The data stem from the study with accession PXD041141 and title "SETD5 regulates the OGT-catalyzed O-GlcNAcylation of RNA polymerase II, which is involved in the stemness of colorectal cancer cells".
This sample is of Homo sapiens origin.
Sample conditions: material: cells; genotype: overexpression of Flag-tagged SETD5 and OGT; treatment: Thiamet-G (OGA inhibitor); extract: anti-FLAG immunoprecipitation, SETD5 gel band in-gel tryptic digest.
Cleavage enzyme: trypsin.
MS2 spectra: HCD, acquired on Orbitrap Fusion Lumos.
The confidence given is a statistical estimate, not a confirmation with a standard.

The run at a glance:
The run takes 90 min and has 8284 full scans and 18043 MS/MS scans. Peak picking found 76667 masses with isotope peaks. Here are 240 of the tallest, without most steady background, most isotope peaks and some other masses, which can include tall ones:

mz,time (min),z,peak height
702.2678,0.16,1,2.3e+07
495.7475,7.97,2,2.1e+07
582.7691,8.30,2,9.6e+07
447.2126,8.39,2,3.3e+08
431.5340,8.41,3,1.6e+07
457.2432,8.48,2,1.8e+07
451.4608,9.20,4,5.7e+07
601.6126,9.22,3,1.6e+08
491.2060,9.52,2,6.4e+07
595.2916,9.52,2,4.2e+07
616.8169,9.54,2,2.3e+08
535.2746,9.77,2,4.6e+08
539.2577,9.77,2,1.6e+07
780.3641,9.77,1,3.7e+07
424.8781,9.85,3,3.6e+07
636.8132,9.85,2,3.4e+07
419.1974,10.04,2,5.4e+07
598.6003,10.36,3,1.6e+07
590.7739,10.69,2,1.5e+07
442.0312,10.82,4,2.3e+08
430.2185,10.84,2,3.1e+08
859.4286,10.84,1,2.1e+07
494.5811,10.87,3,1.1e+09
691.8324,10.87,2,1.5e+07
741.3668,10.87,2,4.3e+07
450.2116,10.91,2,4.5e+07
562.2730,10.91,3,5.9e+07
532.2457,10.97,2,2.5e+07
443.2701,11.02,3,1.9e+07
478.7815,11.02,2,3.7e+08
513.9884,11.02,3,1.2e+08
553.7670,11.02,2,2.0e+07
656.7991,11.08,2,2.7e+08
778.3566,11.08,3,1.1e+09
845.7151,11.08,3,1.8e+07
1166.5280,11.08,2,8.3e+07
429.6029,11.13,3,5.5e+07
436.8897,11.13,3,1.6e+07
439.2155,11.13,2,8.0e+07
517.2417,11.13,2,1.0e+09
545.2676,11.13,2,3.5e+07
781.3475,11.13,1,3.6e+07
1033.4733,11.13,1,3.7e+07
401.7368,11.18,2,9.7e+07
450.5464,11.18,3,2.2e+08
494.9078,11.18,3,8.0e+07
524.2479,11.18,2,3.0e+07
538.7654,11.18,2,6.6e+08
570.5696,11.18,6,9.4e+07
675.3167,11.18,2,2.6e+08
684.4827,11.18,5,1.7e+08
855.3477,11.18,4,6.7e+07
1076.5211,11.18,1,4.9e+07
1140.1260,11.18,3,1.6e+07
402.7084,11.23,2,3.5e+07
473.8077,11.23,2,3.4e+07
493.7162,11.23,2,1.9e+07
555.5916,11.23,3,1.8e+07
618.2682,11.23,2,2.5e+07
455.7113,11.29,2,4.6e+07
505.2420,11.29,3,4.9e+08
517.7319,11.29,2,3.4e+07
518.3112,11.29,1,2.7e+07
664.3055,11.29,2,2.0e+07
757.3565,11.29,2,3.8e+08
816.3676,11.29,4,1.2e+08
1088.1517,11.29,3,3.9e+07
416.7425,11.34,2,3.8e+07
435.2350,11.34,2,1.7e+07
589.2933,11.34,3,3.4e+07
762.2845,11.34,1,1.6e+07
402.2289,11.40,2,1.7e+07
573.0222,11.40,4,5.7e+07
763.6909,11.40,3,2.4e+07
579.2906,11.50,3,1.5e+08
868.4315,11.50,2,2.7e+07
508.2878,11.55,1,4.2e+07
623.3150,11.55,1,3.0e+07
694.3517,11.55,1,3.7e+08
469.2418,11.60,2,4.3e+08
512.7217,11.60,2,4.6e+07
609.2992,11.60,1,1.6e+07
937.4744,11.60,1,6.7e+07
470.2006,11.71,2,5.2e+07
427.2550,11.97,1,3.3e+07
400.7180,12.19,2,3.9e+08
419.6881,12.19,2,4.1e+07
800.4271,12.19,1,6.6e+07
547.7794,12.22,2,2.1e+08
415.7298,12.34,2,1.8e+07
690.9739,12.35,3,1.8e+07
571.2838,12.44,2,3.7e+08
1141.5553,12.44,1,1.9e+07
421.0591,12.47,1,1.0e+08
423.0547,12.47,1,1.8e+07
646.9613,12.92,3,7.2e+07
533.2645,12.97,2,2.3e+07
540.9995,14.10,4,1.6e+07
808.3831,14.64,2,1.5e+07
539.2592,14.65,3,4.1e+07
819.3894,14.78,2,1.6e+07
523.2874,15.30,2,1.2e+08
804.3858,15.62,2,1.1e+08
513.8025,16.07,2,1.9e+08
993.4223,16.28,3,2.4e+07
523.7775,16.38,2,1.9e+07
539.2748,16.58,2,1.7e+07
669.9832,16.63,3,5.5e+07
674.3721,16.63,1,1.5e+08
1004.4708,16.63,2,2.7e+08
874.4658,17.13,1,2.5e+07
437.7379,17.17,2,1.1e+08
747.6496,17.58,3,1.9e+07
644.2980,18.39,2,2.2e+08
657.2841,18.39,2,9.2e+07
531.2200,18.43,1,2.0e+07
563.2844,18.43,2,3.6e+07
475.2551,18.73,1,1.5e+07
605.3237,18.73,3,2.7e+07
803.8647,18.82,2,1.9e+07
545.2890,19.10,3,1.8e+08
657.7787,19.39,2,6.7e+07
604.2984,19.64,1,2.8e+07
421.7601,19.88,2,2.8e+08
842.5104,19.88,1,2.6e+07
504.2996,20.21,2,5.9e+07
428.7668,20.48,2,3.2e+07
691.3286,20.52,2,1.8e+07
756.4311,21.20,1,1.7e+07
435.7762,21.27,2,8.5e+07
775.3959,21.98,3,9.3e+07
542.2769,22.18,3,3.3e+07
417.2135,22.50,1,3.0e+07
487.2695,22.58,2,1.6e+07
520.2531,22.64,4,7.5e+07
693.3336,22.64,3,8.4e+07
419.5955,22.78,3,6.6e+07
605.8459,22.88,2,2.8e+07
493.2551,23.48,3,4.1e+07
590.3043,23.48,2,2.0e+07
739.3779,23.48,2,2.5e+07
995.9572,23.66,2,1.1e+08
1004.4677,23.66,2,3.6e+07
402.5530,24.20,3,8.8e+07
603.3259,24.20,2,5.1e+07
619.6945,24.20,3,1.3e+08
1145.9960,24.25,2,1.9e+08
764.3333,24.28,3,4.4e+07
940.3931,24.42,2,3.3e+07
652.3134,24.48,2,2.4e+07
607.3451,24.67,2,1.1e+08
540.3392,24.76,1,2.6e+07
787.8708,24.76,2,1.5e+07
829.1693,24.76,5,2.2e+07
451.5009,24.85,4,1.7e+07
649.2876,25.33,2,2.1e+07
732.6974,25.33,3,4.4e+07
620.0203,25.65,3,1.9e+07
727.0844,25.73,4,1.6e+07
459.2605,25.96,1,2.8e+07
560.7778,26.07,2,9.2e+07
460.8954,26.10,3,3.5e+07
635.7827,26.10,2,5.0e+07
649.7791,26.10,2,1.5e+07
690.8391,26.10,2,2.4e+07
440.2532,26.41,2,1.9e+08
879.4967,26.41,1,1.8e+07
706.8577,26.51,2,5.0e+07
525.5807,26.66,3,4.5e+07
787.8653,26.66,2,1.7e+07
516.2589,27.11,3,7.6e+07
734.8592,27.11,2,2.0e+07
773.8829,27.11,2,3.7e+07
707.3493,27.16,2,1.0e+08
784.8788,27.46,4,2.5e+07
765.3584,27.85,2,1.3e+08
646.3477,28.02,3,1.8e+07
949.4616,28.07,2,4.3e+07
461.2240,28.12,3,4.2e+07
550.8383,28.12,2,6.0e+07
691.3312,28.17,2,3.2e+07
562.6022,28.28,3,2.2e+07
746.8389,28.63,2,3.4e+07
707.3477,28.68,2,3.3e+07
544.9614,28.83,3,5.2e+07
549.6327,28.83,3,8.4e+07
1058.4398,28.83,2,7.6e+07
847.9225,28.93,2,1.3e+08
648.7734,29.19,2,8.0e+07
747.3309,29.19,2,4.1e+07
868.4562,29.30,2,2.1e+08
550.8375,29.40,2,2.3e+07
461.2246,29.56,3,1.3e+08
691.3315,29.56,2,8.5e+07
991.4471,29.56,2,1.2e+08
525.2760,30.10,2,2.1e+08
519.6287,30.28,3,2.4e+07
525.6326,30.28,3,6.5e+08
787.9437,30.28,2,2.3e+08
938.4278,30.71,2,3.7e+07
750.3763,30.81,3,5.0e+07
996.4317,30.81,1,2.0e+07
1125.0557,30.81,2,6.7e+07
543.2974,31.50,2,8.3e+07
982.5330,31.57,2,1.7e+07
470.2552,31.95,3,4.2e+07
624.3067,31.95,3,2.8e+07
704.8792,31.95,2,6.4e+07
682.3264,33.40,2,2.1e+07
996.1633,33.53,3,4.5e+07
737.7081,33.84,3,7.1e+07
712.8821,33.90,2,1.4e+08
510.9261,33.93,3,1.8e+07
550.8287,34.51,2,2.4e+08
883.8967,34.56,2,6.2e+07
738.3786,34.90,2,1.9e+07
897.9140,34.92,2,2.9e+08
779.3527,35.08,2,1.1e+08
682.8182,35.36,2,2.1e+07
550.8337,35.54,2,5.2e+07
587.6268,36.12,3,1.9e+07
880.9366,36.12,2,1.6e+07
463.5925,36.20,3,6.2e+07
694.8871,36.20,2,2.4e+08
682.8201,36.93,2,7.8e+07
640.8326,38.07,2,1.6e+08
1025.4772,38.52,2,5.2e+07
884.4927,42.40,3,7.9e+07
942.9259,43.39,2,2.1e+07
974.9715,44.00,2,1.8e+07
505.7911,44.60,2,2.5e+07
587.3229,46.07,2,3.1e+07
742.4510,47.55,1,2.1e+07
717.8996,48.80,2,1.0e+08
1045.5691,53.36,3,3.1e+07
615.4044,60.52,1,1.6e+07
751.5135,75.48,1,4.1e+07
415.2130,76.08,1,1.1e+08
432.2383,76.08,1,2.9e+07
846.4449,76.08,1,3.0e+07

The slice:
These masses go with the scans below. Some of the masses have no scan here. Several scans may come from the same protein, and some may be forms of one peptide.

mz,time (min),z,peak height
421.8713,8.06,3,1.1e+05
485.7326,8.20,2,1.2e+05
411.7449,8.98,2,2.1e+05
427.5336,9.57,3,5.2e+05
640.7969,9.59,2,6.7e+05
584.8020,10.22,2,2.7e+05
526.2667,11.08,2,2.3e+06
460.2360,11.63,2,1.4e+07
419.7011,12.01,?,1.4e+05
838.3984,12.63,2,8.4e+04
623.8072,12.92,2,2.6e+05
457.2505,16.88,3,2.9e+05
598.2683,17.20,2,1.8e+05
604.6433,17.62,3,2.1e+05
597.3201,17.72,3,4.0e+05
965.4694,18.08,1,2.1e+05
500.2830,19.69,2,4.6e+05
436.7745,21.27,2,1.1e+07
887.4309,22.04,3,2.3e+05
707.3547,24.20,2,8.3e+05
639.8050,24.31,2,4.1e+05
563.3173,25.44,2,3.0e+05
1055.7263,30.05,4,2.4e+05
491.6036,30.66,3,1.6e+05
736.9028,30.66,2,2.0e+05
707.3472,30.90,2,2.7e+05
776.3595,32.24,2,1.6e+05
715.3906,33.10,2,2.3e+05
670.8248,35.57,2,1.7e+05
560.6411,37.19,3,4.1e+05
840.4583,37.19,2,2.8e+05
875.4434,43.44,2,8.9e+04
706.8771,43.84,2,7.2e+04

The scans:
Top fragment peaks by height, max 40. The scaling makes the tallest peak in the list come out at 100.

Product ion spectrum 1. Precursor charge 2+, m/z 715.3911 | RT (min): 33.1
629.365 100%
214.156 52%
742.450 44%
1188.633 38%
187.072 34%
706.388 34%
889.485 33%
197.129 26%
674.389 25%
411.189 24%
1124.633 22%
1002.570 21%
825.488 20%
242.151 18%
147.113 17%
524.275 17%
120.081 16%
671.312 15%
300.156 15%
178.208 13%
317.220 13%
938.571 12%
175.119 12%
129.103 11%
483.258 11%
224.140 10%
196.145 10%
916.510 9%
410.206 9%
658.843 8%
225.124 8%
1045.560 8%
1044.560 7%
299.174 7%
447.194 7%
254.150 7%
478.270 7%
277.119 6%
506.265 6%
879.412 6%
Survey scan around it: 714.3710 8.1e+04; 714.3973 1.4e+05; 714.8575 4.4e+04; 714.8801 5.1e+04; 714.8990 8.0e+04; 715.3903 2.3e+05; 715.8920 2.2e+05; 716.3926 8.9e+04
Hits:
  QLGELM[Oxidation]LPSQGLK - very strong
What each peak is: y1-H2O 129.10; y1 147.11; internal-GE 187.07; a2 214.16; b2-H2O 224.14; b2-NH3 225.12; b2 242.15; b3 299.17; internal-LGE 300.16; y3 317.22; b4-H2O 410.21; b4-NH3 411.19; internal-GELM[Oxidation] 447.19; internal-PSQGL 483.26; b5-NH3 524.28; y6 629.37; b6-NH3 671.31; p-H2O 2+ 706.39; y7 742.45; y8-CH4SO 825.49; y8 889.49; y9-CH4SO 938.57; y9 1002.57; y11-CH4SO 1124.63; y11 1188.63

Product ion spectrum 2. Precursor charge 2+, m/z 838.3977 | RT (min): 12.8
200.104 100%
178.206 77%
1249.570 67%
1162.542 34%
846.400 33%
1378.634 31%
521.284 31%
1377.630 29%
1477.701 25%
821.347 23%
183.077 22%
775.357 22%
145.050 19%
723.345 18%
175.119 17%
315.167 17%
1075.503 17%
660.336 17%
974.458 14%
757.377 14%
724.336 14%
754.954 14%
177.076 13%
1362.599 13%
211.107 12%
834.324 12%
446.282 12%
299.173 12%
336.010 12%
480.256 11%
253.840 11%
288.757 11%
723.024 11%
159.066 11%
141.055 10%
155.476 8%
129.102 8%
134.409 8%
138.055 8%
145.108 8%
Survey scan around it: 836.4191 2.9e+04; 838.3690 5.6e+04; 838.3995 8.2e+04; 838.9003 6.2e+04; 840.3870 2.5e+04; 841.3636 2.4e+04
Hits:
  AQVQSSTQADEDQIR - very strong
What each peak is: y1 175.12; b2-NH3 183.08; b2 200.10; b3 299.17; internal-VQS 315.17; y5 660.34; y6 775.36; y7 846.40; y8 974.46; y9 1075.50; y10 1162.54; y11 1249.57; y12 1377.63; y12 13C 1378.63

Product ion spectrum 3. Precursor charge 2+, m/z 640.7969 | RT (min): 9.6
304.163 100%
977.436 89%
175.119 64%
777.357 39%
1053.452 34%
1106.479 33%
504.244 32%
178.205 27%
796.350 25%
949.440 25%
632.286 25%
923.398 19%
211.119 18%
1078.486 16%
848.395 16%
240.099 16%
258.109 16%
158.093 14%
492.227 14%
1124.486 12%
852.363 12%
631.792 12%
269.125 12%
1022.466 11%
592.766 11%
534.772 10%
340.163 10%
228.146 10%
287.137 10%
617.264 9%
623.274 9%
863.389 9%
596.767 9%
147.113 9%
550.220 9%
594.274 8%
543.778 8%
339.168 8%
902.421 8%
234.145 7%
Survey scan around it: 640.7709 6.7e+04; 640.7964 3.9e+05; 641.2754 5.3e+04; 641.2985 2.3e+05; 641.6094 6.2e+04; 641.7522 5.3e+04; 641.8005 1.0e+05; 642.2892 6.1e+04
Hits:
  AREQYEAEER - very strong
What each peak is: y1-NH3 158.09; y1 175.12; b2-NH3 211.12; b2 228.15; internal-EQ-H2O 240.10; internal-EQ 258.11; y2-NH3 287.14; y2 304.16; b3-NH3 340.16; y4 504.24; internal-EQYE 550.22; y9-NH3 2+ 596.77; p-H2O 2+ 631.79; p-NH3 2+ 632.29; b6 777.36; y6 796.35; b7 848.40; a8 949.44; b8 977.44; y8 1053.45; a9 1078.49; b9 1106.48

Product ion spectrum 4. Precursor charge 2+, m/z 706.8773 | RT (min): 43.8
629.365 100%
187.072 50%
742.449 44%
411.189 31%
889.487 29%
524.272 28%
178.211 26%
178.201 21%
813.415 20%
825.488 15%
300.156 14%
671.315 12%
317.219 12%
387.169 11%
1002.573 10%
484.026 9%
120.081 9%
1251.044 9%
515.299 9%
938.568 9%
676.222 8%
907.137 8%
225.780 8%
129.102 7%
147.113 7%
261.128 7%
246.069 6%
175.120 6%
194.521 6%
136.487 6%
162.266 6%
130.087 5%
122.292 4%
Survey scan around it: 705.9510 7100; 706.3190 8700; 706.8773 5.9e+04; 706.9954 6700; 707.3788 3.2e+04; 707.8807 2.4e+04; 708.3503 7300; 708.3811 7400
Against scan 1, this peptide measures about 17.03 Da lighter. Shared peaks include that scan's y1, y3, y6, y7, y8 and y9.
Hits:
  [Gln->pyro-Glu]-QLGELM[Oxidation]LPSQGLK - very strong
What each peak is: y1-H2O 129.10; y1-NH3 130.09; y1 147.11; internal-GE 187.07; internal-LM[Oxidation] 261.13; internal-LGE 300.16; y3 317.22; b4 411.19; b5 524.27; y6 629.37; b6 671.32; y7 742.45; y8-CH4SO 825.49; y8 889.49; y9-CH4SO 938.57; y9 1002.57

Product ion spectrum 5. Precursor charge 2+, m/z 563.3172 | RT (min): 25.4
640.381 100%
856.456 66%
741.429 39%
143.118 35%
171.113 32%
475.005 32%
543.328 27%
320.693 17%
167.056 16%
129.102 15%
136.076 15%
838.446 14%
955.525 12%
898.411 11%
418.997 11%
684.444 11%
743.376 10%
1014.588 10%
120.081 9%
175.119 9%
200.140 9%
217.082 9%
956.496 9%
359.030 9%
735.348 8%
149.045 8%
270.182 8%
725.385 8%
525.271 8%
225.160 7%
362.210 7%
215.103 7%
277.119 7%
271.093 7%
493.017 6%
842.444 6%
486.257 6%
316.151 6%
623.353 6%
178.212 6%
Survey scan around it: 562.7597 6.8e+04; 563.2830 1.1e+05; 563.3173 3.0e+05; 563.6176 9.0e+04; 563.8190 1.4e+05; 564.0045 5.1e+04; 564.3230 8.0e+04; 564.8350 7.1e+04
Hits:
  GLVDTPPSALR - very strong
What each peak is: a2 143.12; b2 171.11; y1 175.12; internal-VD 215.10; internal-DT 217.08; b3 270.18; internal-VDT 316.15; y6 2+ 320.69; y7-H2O 2+ 362.21; b5 486.26; y5 543.33; y6-NH3 623.35; y6 640.38; y7 741.43; y8 856.46; y9 955.53

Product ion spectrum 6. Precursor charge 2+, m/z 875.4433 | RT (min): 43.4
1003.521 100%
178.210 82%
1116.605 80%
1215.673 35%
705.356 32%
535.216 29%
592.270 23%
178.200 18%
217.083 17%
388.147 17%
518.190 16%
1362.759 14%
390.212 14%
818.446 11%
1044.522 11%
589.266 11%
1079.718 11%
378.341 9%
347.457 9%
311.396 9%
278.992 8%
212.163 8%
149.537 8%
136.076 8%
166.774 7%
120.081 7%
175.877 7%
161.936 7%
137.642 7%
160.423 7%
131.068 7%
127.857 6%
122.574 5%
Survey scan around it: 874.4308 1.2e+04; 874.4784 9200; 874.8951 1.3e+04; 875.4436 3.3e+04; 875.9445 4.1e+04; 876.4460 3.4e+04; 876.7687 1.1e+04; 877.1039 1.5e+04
Hits:
  DTGNFVIGQILSDQSR - very strong
What each peak is: F immonium 120.08; b2 217.08; b4 388.15; y3 390.21; b5-NH3 518.19; b5 535.22; y5 592.27; y6 705.36; y7 818.45; y9 1003.52; y10 1116.61; y11 1215.67

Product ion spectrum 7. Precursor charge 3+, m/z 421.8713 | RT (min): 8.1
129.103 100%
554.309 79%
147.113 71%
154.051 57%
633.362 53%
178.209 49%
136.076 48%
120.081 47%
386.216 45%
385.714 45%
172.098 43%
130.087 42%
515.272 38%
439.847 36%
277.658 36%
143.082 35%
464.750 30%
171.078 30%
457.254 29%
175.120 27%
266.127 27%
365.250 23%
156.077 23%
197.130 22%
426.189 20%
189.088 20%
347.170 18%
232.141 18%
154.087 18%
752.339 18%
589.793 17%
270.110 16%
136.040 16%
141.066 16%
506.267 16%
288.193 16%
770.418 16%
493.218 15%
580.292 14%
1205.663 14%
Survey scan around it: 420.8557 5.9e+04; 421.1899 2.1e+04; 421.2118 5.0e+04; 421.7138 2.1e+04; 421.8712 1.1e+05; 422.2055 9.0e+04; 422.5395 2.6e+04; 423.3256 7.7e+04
Hits:
  SM[Oxidation]TSAHGSASALK - strong
What each peak is: y1-H2O 129.10; y1-NH3 130.09; y1 147.11; b2-CH4SO 171.08; internal-AHG 266.13; y8 2+ 385.71; y8 2+ 13C 386.22; y10 2+ 464.75; y11-H2O 2+ 506.27; y11 2+ 515.27; y7 633.36; y8 770.42

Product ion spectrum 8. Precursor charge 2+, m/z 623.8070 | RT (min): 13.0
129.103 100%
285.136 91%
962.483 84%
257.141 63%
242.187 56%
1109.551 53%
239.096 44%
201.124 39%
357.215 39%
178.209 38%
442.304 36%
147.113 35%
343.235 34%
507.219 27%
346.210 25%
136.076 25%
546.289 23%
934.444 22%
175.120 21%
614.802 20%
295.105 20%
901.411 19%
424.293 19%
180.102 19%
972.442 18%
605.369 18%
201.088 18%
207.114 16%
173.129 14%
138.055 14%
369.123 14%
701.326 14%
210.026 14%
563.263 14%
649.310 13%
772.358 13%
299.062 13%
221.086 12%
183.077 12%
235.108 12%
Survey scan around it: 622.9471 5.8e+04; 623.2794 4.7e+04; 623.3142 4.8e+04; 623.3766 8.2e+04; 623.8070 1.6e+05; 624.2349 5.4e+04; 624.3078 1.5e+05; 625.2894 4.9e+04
Hits:
  HFSSLEAEAQK - very strong
What each peak is: y1-H2O 129.10; y1 147.11; a2 257.14; b2 285.14; y3 346.21; y5 546.29; p-H2O 2+ 614.80; b6 701.33; b7 772.36; b8 901.41; y9 962.48; b9 972.44; y10 1109.55

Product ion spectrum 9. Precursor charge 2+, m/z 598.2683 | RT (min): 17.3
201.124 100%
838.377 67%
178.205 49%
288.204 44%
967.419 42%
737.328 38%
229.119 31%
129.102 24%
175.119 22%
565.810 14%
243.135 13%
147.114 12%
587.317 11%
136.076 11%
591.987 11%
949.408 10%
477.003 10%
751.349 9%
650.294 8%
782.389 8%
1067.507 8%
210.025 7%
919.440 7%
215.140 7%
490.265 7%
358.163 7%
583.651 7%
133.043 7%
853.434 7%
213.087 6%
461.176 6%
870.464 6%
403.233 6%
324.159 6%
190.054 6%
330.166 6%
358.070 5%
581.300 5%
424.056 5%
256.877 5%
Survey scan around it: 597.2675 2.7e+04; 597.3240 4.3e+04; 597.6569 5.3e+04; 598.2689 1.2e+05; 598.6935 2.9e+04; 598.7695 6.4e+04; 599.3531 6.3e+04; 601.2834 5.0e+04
Hits:
  DLETSC[Carbamidomethyl]SDIR - very strong
What each peak is: C(cam) immonium 133.04; y1 175.12; a2 201.12; internal-LE-CO 215.14; b2 229.12; internal-LE 243.14; y2 288.20; a3 330.17; b3 358.16; y3 403.23; y4 490.27; y5 650.29; y6 737.33; y7 838.38; y8-H2O 949.41; y8 967.42

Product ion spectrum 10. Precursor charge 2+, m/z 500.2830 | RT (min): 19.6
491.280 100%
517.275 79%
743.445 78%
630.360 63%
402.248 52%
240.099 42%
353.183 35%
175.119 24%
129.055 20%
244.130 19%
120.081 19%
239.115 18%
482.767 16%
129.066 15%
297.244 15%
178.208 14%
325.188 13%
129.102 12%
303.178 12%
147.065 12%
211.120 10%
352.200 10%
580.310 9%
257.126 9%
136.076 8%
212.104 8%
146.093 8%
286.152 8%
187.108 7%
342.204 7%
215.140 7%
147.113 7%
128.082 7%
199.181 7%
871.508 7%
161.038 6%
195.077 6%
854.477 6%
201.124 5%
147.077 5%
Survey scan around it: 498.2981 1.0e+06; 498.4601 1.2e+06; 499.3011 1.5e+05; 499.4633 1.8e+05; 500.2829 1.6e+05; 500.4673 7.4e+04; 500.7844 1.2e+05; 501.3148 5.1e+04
Hits:
  QQLLDVQR - very strong
What each peak is: y1 175.12; b2-H2O 239.12; b2-NH3 240.10; b2 257.13; y2-NH3 286.15; y2 303.18; internal-LLD 342.20; b3-H2O 352.20; b3-NH3 353.18; y3 402.25; p-H2O 2+ 491.28; y4 517.28; b5-H2O 580.31; y5 630.36; y6 743.45; y7-NH3 854.48; y7 871.51

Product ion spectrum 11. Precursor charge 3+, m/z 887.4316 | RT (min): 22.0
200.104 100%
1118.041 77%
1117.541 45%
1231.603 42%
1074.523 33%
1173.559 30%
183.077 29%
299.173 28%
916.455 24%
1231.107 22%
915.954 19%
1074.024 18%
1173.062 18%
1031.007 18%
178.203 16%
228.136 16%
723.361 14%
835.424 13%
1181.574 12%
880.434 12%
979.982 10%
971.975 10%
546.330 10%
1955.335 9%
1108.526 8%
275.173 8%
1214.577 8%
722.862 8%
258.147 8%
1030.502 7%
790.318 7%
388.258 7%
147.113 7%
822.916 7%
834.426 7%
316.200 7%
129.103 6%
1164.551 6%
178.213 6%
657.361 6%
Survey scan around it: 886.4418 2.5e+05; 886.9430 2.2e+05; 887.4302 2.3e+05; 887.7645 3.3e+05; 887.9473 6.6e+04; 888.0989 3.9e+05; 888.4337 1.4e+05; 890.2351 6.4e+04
Hits:
  AQVQSSTQADEDQIRAEQEASLQK - very strong
What each peak is: y1-H2O 129.10; y1 147.11; b2-NH3 183.08; b2 200.10; internal-QV 228.14; y2-NH3 258.15; y2 275.17; b3 299.17; y3 388.26; y5 546.33; y6-H2O 657.36; y14 2+ 822.92; y15 2+ 880.43; y16 2+ 915.95; y16 2+ 13C 916.46; y17 2+ 979.98; y18 2+ 1030.50; y19 2+ 1074.02; y19 2+ 13C 1074.52; y20-H2O 2+ 1108.53; y20 2+ 1117.54; y20 2+ 13C 1118.04; y21-NH3 2+ 1173.06; y21-NH3 2+ 13C 1173.56; y21 2+ 1181.57; y22 2+ 1231.11; y22 2+ 13C 1231.60

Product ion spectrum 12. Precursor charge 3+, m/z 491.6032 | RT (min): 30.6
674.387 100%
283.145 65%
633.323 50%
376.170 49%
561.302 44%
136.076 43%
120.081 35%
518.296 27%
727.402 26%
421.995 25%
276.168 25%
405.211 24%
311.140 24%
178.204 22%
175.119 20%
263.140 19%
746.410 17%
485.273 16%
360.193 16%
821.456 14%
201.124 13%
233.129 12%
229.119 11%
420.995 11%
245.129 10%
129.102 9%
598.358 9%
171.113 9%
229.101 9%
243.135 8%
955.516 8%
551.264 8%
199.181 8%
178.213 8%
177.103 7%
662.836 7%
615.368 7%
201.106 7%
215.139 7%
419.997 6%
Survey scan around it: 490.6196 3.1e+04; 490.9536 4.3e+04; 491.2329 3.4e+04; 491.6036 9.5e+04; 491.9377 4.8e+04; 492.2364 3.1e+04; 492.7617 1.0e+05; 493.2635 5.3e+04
Hits:
  KLQDLELDLETR - very strong
What each peak is: y1 175.12; y2 276.17; y3 405.21; b4 485.27; y4 518.30; b5 598.36; y5 633.32; b6 727.40; y6 746.41; b8 955.52

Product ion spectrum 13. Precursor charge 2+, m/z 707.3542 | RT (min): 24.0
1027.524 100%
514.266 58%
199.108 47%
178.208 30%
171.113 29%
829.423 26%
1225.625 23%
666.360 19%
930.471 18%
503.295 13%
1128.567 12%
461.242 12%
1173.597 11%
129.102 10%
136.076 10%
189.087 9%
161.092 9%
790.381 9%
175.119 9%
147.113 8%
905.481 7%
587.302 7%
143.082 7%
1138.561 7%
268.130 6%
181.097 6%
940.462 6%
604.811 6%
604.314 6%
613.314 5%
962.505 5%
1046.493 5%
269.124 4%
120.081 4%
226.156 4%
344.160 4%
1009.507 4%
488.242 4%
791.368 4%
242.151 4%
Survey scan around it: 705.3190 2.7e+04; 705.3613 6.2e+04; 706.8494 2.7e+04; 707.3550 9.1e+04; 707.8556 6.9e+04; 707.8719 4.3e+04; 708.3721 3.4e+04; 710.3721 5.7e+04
Hits:
  STPTPTYYGSLAR - very strong
What each peak is: Y immonium 136.08; a2 161.09; internal-TP-CO 171.11; y1 175.12; internal-TP-H2O 181.10; b2 189.09; internal-TP 199.11; b3-H2O 268.13; y5 503.30; y9 2+ 514.27; y11-H2O 2+ 604.31; y11-H2O 2+ 13C 604.81; y11 2+ 613.31; y6 666.36; y7 829.42; y8 930.47; y9-H2O 1009.51; y9 1027.52; y10 1128.57; y11 1225.63

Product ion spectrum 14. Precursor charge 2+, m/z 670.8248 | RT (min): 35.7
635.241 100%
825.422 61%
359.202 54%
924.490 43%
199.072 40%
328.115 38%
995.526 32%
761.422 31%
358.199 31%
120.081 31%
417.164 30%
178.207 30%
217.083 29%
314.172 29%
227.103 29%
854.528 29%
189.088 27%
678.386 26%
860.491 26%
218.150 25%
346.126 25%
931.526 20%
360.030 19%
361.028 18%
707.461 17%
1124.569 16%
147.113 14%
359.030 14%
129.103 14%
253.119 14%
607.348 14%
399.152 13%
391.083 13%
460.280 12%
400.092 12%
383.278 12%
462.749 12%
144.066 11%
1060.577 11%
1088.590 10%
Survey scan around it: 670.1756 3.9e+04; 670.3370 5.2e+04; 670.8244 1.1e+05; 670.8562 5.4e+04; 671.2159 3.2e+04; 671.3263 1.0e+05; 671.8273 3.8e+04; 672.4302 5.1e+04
Hits:
  DTEAVM[Oxidation]AFLEAK - very strong
What each peak is: F immonium 120.08; y1-H2O 129.10; y1 147.11; a2 189.09; b2-H2O 199.07; b2 217.08; y2 218.15; internal-LEA 314.17; b3-H2O 328.12; b3 346.13; b4-H2O 399.15; b4 417.16; y4 460.28; y8 2+ 462.75; y5 607.35; y6 678.39; y7-CH4SO 761.42; y7 825.42; y8-CH4SO 860.49; y8 924.49; y9-CH4SO 931.53; y9 995.53; y10-CH4SO 1060.58; y10 1124.57

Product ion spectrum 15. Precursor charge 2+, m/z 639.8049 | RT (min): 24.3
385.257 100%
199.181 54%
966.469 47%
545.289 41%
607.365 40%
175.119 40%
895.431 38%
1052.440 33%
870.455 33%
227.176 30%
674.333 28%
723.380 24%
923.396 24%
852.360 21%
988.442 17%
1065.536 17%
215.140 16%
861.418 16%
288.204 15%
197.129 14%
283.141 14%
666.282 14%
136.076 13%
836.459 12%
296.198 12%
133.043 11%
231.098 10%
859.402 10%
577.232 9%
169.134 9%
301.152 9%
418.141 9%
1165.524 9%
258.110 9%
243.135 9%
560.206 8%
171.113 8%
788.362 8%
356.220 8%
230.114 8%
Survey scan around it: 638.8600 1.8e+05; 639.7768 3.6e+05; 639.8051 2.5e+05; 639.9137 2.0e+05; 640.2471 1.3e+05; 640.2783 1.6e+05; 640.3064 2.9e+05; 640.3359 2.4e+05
Hits:
  ILEAWEM[Oxidation]NEK - very strong
What each peak is: a2 199.18; b2 227.18; b3 356.22; y5 666.28; y6-CH4SO 788.36; y6 852.36; y7-CH4SO 859.40; y7 923.40; y8-CH4SO 988.44; y8 1052.44; y9 1165.52

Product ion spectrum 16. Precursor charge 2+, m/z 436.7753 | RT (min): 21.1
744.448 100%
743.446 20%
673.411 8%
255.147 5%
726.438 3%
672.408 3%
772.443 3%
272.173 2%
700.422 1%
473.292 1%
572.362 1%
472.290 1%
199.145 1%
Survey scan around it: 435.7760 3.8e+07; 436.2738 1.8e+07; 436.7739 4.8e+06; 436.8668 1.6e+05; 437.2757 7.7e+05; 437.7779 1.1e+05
Hits:
  KPRSRTK - moderate
What each peak is: y4-H2O 473.29; b6 726.44; y6 744.45

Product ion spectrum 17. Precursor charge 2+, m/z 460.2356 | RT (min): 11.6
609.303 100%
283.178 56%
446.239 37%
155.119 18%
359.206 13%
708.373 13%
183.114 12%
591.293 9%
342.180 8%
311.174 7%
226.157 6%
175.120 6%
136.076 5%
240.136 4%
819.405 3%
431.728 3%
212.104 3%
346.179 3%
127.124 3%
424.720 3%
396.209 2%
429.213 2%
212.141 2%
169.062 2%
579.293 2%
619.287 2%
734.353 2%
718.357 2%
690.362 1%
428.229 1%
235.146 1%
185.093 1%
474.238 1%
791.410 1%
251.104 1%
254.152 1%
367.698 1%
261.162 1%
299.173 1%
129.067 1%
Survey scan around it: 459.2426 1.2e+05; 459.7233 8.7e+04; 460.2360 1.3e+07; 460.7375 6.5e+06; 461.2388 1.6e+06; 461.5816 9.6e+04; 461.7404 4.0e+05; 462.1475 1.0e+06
Hits:
  VPNYSPSR - strong
What each peak is: Y immonium 136.08; y1 175.12; internal-SP 185.09; internal-PN 212.10; internal-YS 251.10; a3 283.18; b3 311.17; y3-NH3 342.18; y3 359.21; y4-H2O 428.23; y4-NH3 429.21; y4 446.24; b4 474.24; y5-H2O 591.29; y5 609.30

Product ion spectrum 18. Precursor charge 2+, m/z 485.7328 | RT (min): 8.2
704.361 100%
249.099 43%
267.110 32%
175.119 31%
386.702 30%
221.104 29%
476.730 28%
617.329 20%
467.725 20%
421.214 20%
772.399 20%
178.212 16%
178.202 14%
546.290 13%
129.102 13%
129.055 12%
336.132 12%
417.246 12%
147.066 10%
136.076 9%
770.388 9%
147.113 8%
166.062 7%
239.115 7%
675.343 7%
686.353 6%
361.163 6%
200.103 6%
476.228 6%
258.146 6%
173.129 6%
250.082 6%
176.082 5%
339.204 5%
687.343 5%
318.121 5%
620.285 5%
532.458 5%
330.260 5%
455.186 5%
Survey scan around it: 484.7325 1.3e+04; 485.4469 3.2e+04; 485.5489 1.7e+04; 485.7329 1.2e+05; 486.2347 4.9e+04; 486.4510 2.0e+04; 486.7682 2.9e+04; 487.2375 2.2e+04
Hits:
  EHSAELER - very strong
What each peak is: y1 175.12; a2 239.12; b2-H2O 249.10; b2 267.11; b3-H2O 336.13; y3 417.25; y7 2+ 421.21; p-H2O 2+ 476.73; y4 546.29; y5 617.33; y6-H2O 686.35; y6 704.36

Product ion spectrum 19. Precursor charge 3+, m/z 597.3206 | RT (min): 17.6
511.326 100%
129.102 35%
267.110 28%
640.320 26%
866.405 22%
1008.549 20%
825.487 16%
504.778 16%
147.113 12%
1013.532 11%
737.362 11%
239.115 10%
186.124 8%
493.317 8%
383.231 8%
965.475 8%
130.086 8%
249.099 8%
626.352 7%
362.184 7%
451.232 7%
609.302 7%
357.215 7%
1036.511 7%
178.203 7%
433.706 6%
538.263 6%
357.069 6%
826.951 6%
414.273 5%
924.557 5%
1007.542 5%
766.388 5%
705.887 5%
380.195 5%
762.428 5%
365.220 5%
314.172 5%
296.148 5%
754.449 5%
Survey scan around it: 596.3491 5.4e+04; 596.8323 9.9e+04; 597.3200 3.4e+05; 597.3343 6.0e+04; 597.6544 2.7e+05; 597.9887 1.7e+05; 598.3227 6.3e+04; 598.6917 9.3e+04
Hits:
  HELASAQEVAKDPPGIK - very strong
What each peak is: y1-H2O 129.10; y1-NH3 130.09; y1 147.11; a2 239.12; b2-H2O 249.10; b2 267.11; b6-H2O 2+ 296.15; internal-ELA 314.17; b3-H2O 362.18; internal-PPGI 365.22; b3 380.20; y4 414.27; b8 2+ 433.71; b4 451.23; y5 511.33; b5 538.26; b6 609.30; y6 626.35; b12 2+ 640.32; y14 2+ 705.89; b7 737.36; y7 754.45; y15 2+ 762.43; y8 825.49; y16 2+ 826.95; b8 866.41; y9 924.56; b9 965.48; b10 1036.51

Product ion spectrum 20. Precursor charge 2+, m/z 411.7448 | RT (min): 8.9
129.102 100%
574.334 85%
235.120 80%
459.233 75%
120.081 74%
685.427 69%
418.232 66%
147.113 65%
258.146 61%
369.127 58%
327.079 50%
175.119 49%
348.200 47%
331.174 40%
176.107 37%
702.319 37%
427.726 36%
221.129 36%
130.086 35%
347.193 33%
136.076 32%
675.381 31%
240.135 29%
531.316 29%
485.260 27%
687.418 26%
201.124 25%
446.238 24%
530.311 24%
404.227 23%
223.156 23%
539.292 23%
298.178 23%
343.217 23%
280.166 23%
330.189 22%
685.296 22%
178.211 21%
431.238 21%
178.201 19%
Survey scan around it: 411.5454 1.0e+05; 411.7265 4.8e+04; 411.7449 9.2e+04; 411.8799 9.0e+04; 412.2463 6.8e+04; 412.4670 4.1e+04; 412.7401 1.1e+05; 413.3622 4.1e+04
Hits:
  HPTVLQK - strong
What each peak is: y1-H2O 129.10; y1-NH3 130.09; y1 147.11; b2 235.12; y2-NH3 258.15; internal-PTV-H2O 280.17; internal-PTV 298.18; y6 2+ 343.22; b5-H2O 530.31; y6 685.43
Looks chimeric with: RSSQAGDIAAEK [z=3] - b3 331.17; y3 347.19; y4 418.23; b4 459.23; y5 531.32; b7 702.32

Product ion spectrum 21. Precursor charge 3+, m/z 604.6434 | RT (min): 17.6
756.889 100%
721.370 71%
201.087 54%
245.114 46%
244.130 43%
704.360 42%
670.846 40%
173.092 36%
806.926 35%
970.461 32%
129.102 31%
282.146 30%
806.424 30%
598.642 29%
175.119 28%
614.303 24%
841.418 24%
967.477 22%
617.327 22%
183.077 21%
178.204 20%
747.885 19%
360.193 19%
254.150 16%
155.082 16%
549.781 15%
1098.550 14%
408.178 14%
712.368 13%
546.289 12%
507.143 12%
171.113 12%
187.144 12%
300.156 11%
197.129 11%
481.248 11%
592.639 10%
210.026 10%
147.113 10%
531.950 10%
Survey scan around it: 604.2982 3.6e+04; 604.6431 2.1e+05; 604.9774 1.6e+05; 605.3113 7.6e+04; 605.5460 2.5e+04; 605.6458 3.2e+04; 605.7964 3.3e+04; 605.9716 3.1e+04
Against scan 18, this peptide measures about 841.46 Da heavier. Recurring here: scan 18's y1, y4, y5 and y6.
Hits:
  EAVATLEKEHSAELER - very strong
What each peak is: internal-AV 171.11; a2 173.09; y1 175.12; b2-H2O 183.08; b2 201.09; b3-H2O 282.15; b3 300.16; y4 546.29; y9 2+ 549.78; p-H2O 3+ 598.64; y10 2+ 614.30; y5 617.33; y11 2+ 670.85; y6 704.36; y12-H2O 2+ 712.37; y12 2+ 721.37; y13-H2O 2+ 747.89; y13 2+ 756.89; y14 2+ 806.42; y14 2+ 13C 806.93; y7 841.42; y8 970.46; y9 1098.55

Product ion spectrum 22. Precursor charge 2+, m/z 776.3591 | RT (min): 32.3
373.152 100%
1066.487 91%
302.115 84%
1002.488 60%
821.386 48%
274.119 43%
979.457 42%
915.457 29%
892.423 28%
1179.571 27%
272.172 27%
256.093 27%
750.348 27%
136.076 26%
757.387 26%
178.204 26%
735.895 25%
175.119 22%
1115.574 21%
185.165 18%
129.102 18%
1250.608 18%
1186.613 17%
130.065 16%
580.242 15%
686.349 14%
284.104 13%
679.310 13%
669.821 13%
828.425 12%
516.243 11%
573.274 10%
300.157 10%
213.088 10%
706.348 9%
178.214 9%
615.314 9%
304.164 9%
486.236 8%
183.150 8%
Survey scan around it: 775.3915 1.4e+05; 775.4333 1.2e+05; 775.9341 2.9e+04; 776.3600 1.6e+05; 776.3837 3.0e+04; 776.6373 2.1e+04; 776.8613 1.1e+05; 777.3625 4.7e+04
Hits:
  DWALSSAAAVM[Oxidation]EER - very strong
What each peak is: y1 175.12; a2 274.12; b2-H2O 284.10; b2 302.12; y2 304.16; b3 373.15; b4 486.24; y4-CH4SO 516.24; b5 573.27; y4 580.24; y5-CH4SO 615.31; y5 679.31; y6-CH4SO 686.35; y6 750.35; y7-CH4SO 757.39; y7 821.39; y8-CH4SO 828.43; y8 892.42; y9-CH4SO 915.46; y9 979.46; y10-CH4SO 1002.49; y10 1066.49; y11-CH4SO 1115.57; y11 1179.57; y12-CH4SO 1186.61; y12 1250.61

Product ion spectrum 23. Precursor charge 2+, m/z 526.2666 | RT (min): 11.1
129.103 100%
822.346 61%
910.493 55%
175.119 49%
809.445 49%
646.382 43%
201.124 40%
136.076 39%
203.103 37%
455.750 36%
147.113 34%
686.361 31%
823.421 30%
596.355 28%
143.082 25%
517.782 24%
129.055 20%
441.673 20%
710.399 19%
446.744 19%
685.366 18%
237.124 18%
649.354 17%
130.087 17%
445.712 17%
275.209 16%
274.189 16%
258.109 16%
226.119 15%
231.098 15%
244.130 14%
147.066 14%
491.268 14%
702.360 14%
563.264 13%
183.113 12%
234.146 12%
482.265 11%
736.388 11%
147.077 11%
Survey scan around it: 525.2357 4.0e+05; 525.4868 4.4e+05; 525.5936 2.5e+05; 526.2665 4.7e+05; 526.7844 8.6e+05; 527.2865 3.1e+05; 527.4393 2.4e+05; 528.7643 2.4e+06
Hits:
  EVSSSLSQSK - very strong
What each peak is: y1-H2O 129.10; y1-NH3 130.09; y1 147.11; a2 201.12; y2 234.15; y6 649.35; y7 736.39; y8 823.42

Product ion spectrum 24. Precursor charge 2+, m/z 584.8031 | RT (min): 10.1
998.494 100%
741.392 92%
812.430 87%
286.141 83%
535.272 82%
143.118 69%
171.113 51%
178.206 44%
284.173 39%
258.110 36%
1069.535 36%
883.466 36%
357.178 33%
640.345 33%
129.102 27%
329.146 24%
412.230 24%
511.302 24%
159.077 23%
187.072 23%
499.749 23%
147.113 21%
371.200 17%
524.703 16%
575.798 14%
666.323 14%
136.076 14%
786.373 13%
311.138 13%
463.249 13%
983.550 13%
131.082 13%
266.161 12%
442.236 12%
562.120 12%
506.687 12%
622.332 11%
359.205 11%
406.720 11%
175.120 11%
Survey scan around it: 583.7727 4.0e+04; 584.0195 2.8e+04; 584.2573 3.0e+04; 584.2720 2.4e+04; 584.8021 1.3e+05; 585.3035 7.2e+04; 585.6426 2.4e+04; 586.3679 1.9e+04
Hits:
  VADAATEVQHK - very strong
What each peak is: y1-H2O 129.10; a2 143.12; y1 147.11; internal-AD-CO 159.08; b2 171.11; internal-AD 187.07; internal-ADA 258.11; y2-H2O 266.16; y2 284.17; b3 286.14; internal-ADAA 329.15; b4 357.18; y6 2+ 371.20; y7 2+ 406.72; y3 412.23; y8 2+ 442.24; y9 2+ 499.75; y4 511.30; y10 2+ 535.27; p-H2O 2+ 575.80; y5-H2O 622.33; y5 640.35; y6 741.39; y7 812.43; y8 883.47; y9 998.49; y10 1069.54

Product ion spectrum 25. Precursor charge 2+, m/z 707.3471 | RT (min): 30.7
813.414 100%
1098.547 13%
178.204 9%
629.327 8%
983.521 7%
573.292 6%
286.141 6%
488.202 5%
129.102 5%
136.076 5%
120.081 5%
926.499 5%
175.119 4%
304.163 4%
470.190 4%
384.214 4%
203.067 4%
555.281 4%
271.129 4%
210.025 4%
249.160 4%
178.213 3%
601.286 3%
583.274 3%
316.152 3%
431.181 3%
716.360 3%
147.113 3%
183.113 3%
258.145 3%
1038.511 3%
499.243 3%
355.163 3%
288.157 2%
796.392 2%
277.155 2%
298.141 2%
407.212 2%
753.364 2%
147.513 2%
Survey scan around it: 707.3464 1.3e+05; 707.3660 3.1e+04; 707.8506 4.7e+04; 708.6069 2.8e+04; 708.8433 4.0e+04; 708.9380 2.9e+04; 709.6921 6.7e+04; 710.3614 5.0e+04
Hits:
  RC[Carbamidomethyl]GNIC[Carbamidomethyl]HIDLR - weak
What each peak is: y1 175.12; y6 2+ 407.21; b4-H2O 470.19; b4 488.20; b5-H2O 583.27; b5 601.29; y6-NH3 796.39; y6 813.41; y7 926.50

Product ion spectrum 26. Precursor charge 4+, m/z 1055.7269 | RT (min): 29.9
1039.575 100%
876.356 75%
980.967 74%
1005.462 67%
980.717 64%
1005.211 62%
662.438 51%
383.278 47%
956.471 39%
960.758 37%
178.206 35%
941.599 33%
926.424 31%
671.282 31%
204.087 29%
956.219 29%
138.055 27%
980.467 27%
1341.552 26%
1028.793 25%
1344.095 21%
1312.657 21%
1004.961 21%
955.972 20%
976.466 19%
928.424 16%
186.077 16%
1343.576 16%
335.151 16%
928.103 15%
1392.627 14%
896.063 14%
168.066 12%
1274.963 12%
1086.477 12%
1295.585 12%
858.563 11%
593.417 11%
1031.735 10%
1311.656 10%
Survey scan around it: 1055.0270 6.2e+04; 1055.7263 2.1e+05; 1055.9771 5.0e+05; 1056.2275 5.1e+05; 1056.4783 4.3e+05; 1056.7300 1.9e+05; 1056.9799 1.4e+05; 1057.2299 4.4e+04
Hits:
  YMEEMADTADAIEMATLDKEMAEERAESLQ[Deamidated]QEVEALK - very weak
  YMEEMADTADAIEMATLDKEMAEERAESLQQ[Deamidated]EVEALK - very weak
What each peak is for the leading candidate: b12 1341.55

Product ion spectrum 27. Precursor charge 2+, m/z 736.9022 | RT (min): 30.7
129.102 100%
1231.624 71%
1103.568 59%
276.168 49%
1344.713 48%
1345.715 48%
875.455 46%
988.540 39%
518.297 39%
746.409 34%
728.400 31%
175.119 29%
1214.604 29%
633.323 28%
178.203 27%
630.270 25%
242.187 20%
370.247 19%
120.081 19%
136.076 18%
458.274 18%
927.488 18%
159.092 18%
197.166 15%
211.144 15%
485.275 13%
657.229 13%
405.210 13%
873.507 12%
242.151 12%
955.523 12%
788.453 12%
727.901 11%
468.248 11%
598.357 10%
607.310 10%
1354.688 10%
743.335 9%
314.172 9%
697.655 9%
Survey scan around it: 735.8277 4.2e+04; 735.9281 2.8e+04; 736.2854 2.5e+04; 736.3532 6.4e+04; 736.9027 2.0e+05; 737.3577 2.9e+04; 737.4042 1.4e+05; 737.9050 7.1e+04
Same neutral mass as scan 12, at another charge and at about the same time. The peaks in common include scan 12's b5, b8, y1, y2, y3, y4, y5 and y6.
Hits:
  KLQDLELDLETR - very strong
What each peak is: y1 175.12; internal-LQ 242.15; b2 242.19; y2 276.17; b3 370.25; y3 405.21; b4-NH3 468.25; b4 485.28; y4 518.30; b5 598.36; y10-H2O 2+ 607.31; y5 633.32; p-H2O 2+ 727.90; p-NH3 2+ 728.40; y6 746.41; y7 875.46; b8 955.52; y8 988.54; y9 1103.57; y10-NH3 1214.60; y10 1231.62; y11 1344.71; y11 13C 1345.72

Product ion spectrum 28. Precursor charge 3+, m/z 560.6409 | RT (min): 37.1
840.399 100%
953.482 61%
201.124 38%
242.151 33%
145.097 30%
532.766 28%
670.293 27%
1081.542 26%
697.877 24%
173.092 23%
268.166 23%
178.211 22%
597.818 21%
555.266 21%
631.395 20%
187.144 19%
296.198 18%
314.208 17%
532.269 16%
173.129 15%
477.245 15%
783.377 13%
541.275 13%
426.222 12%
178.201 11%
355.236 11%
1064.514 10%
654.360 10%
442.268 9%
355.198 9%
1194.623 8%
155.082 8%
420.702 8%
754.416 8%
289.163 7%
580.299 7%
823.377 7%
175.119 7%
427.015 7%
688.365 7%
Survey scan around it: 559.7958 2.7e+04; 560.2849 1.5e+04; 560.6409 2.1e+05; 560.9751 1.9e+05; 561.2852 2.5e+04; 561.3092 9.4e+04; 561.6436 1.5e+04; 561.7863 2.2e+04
Hits:
  ATLSLLQLGLDEHNR - very strong
What each peak is: a2 145.10; b2-H2O 155.08; b2 173.09; internal-LS-CO 173.13; y1 175.12; internal-LS 201.12; internal-LQ 242.15; b3-H2O 268.17; y2 289.16; internal-LSL-H2O 296.20; internal-LSL 314.21; b4-H2O 355.20; internal-LLQ 355.24; y7 2+ 420.70; y3 426.22; internal-SLLQ 442.27; y8 2+ 477.25; y9-H2O 2+ 532.27; y9-NH3 2+ 532.77; y9 2+ 541.28; y4 555.27; y10 2+ 597.82; y11 2+ 654.36; y5 670.29; y12 2+ 697.88; y13 2+ 754.42; y6 783.38; y7-NH3 823.38; y7 840.40; y8 953.48; y9-NH3 1064.51; y9 1081.54; y10 1194.62

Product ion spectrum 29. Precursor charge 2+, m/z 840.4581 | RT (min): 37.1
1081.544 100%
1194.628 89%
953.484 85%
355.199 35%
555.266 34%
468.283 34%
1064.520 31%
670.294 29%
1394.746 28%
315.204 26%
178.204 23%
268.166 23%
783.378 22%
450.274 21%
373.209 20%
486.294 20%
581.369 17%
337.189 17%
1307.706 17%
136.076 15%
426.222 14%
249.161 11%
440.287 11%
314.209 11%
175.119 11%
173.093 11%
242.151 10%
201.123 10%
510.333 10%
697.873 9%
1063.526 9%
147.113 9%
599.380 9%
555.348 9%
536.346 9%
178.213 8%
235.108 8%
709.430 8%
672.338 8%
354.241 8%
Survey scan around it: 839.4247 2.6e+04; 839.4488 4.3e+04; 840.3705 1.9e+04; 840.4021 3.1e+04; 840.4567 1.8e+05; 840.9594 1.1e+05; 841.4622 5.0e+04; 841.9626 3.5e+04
The same neutral mass as scan 28, in a different charge state and at about the same time. Shared peaks include that scan's y3, y4, y5, y6, y8, y9, y10 and y12 2+.
Hits:
  ATLSLLQLGLDEHNR - very strong
What each peak is: b2 173.09; y1 175.12; internal-LS 201.12; internal-LQ 242.15; b3-H2O 268.17; internal-LSL 314.21; b4-H2O 355.20; b4 373.21; y3 426.22; b5-H2O 468.28; b5 486.29; y4 555.27; b6-H2O 581.37; b6 599.38; y5 670.29; y12 2+ 697.87; b7-H2O 709.43; y6 783.38; y8 953.48; y9-H2O 1063.53; y9-NH3 1064.52; y9 1081.54; y10 1194.63; y11 1307.71; y12 1394.75

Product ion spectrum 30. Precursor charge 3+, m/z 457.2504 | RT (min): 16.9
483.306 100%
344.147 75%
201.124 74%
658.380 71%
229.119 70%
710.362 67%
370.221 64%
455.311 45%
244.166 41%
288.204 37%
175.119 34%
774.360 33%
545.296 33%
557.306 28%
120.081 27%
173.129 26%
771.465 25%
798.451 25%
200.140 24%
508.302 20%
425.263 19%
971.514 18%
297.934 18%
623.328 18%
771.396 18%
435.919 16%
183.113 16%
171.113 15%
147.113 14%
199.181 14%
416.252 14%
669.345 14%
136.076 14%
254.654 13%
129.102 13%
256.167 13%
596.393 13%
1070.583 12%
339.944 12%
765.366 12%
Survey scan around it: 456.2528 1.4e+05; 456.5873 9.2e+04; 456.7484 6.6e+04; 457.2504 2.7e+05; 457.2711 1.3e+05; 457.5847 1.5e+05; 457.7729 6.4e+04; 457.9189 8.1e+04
Hits:
  RVNILSDM[Oxidation]HLR - very strong
What each peak is: b2-NH3 2+ 120.08; y1 175.12; y2 288.20; b3 370.22; y3 425.26; p-CH4SO 3+ 435.92; a4 455.31; b4 483.31; y4-CH4SO 508.30; b5 596.39; y5-CH4SO 623.33; y6-CH4SO 710.36; y6 774.36; b7 798.45

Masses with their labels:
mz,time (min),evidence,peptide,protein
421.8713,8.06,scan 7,SM[Oxidation]TSAHGSASALK,a variant or close relative of CEP170
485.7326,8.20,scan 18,EHSAELER,CEP164
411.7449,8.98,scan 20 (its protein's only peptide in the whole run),HPTVLQK,SCAPER (rests on one peptide)
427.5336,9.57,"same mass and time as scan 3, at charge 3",AREQYEAEER,CEP164
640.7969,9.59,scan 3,AREQYEAEER,CEP164
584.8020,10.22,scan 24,VADAATEVQHK,CEP170
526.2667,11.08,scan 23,EVSSSLSQSK,CEP164
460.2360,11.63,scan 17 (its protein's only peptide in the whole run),VPNYSPSR,KMT2B (rests on one peptide)
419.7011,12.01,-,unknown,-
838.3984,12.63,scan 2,AQVQSSTQADEDQIR,CEP164
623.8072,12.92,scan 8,HFSSLEAEAQK,CEP164
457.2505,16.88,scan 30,RVNILSDM[Oxidation]HLR,FXR1
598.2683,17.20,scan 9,DLETSC[Carbamidomethyl]SDIR,DCTN1
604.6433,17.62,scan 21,EAVATLEKEHSAELER,CEP164
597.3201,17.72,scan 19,HELASAQEVAKDPPGIK,CEP164
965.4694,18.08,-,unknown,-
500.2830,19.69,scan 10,QQLLDVQR,CEP164
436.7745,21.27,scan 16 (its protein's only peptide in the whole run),KPRSRTK (uncertain),"SATB2, if the peptide is right (rests on one peptide)"
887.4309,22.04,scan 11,AQVQSSTQADEDQIRAEQEASLQK,CEP164
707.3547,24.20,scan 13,STPTPTYYGSLAR,CEP164
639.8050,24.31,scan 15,ILEAWEM[Oxidation]NEK,PPP6R3
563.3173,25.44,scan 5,GLVDTPPSALR,CEP164
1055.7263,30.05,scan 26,YMEEMADTADAIEMATLDKEMAEERAESLQ[Deamidated]QEVEALK (only a guess),"DCTN1, if the peptide is right"
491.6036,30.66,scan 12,KLQDLELDLETR,CEP164
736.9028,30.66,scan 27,KLQDLELDLETR,CEP164
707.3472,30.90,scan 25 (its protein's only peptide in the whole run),RC[Carbamidomethyl]GNIC[Carbamidomethyl]HIDLR (only a guess),"KDM2B, if the peptide is right (rests on one peptide)"
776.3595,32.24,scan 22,DWALSSAAAVM[Oxidation]EER,CEP170
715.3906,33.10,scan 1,QLGELM[Oxidation]LPSQGLK,CEP164
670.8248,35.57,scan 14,DTEAVM[Oxidation]AFLEAK,CEP170
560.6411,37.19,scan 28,ATLSLLQLGLDEHNR,CEP164
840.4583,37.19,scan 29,ATLSLLQLGLDEHNR,CEP164
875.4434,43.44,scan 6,DTGNFVIGQILSDQSR,POLA1
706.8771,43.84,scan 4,[Gln->pyro-Glu]-QLGELM[Oxidation]LPSQGLK,CEP164

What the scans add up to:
- Scans 1, 2, 3, 4, 5, 8, 10, 11, 12, 13, 18, 19, 21, 23, 27, 28 and 29: 14 peptides of Centrosomal protein of 164 kDa (CEP164, Q9UPV0). These scans cover residues 152-162, 178-190, 675-698, 761-776, 865-874, 923-934, 957-964, 1028-1038, 1077-1086, 1140-1156, 1308-1320 and 1440-1454 of its 1460 residues.
- Scans 7, 14, 22 and 24: 4 peptides of Centrosomal protein of 170 kDa (CEP170, Q5SW79) or of its close relatives.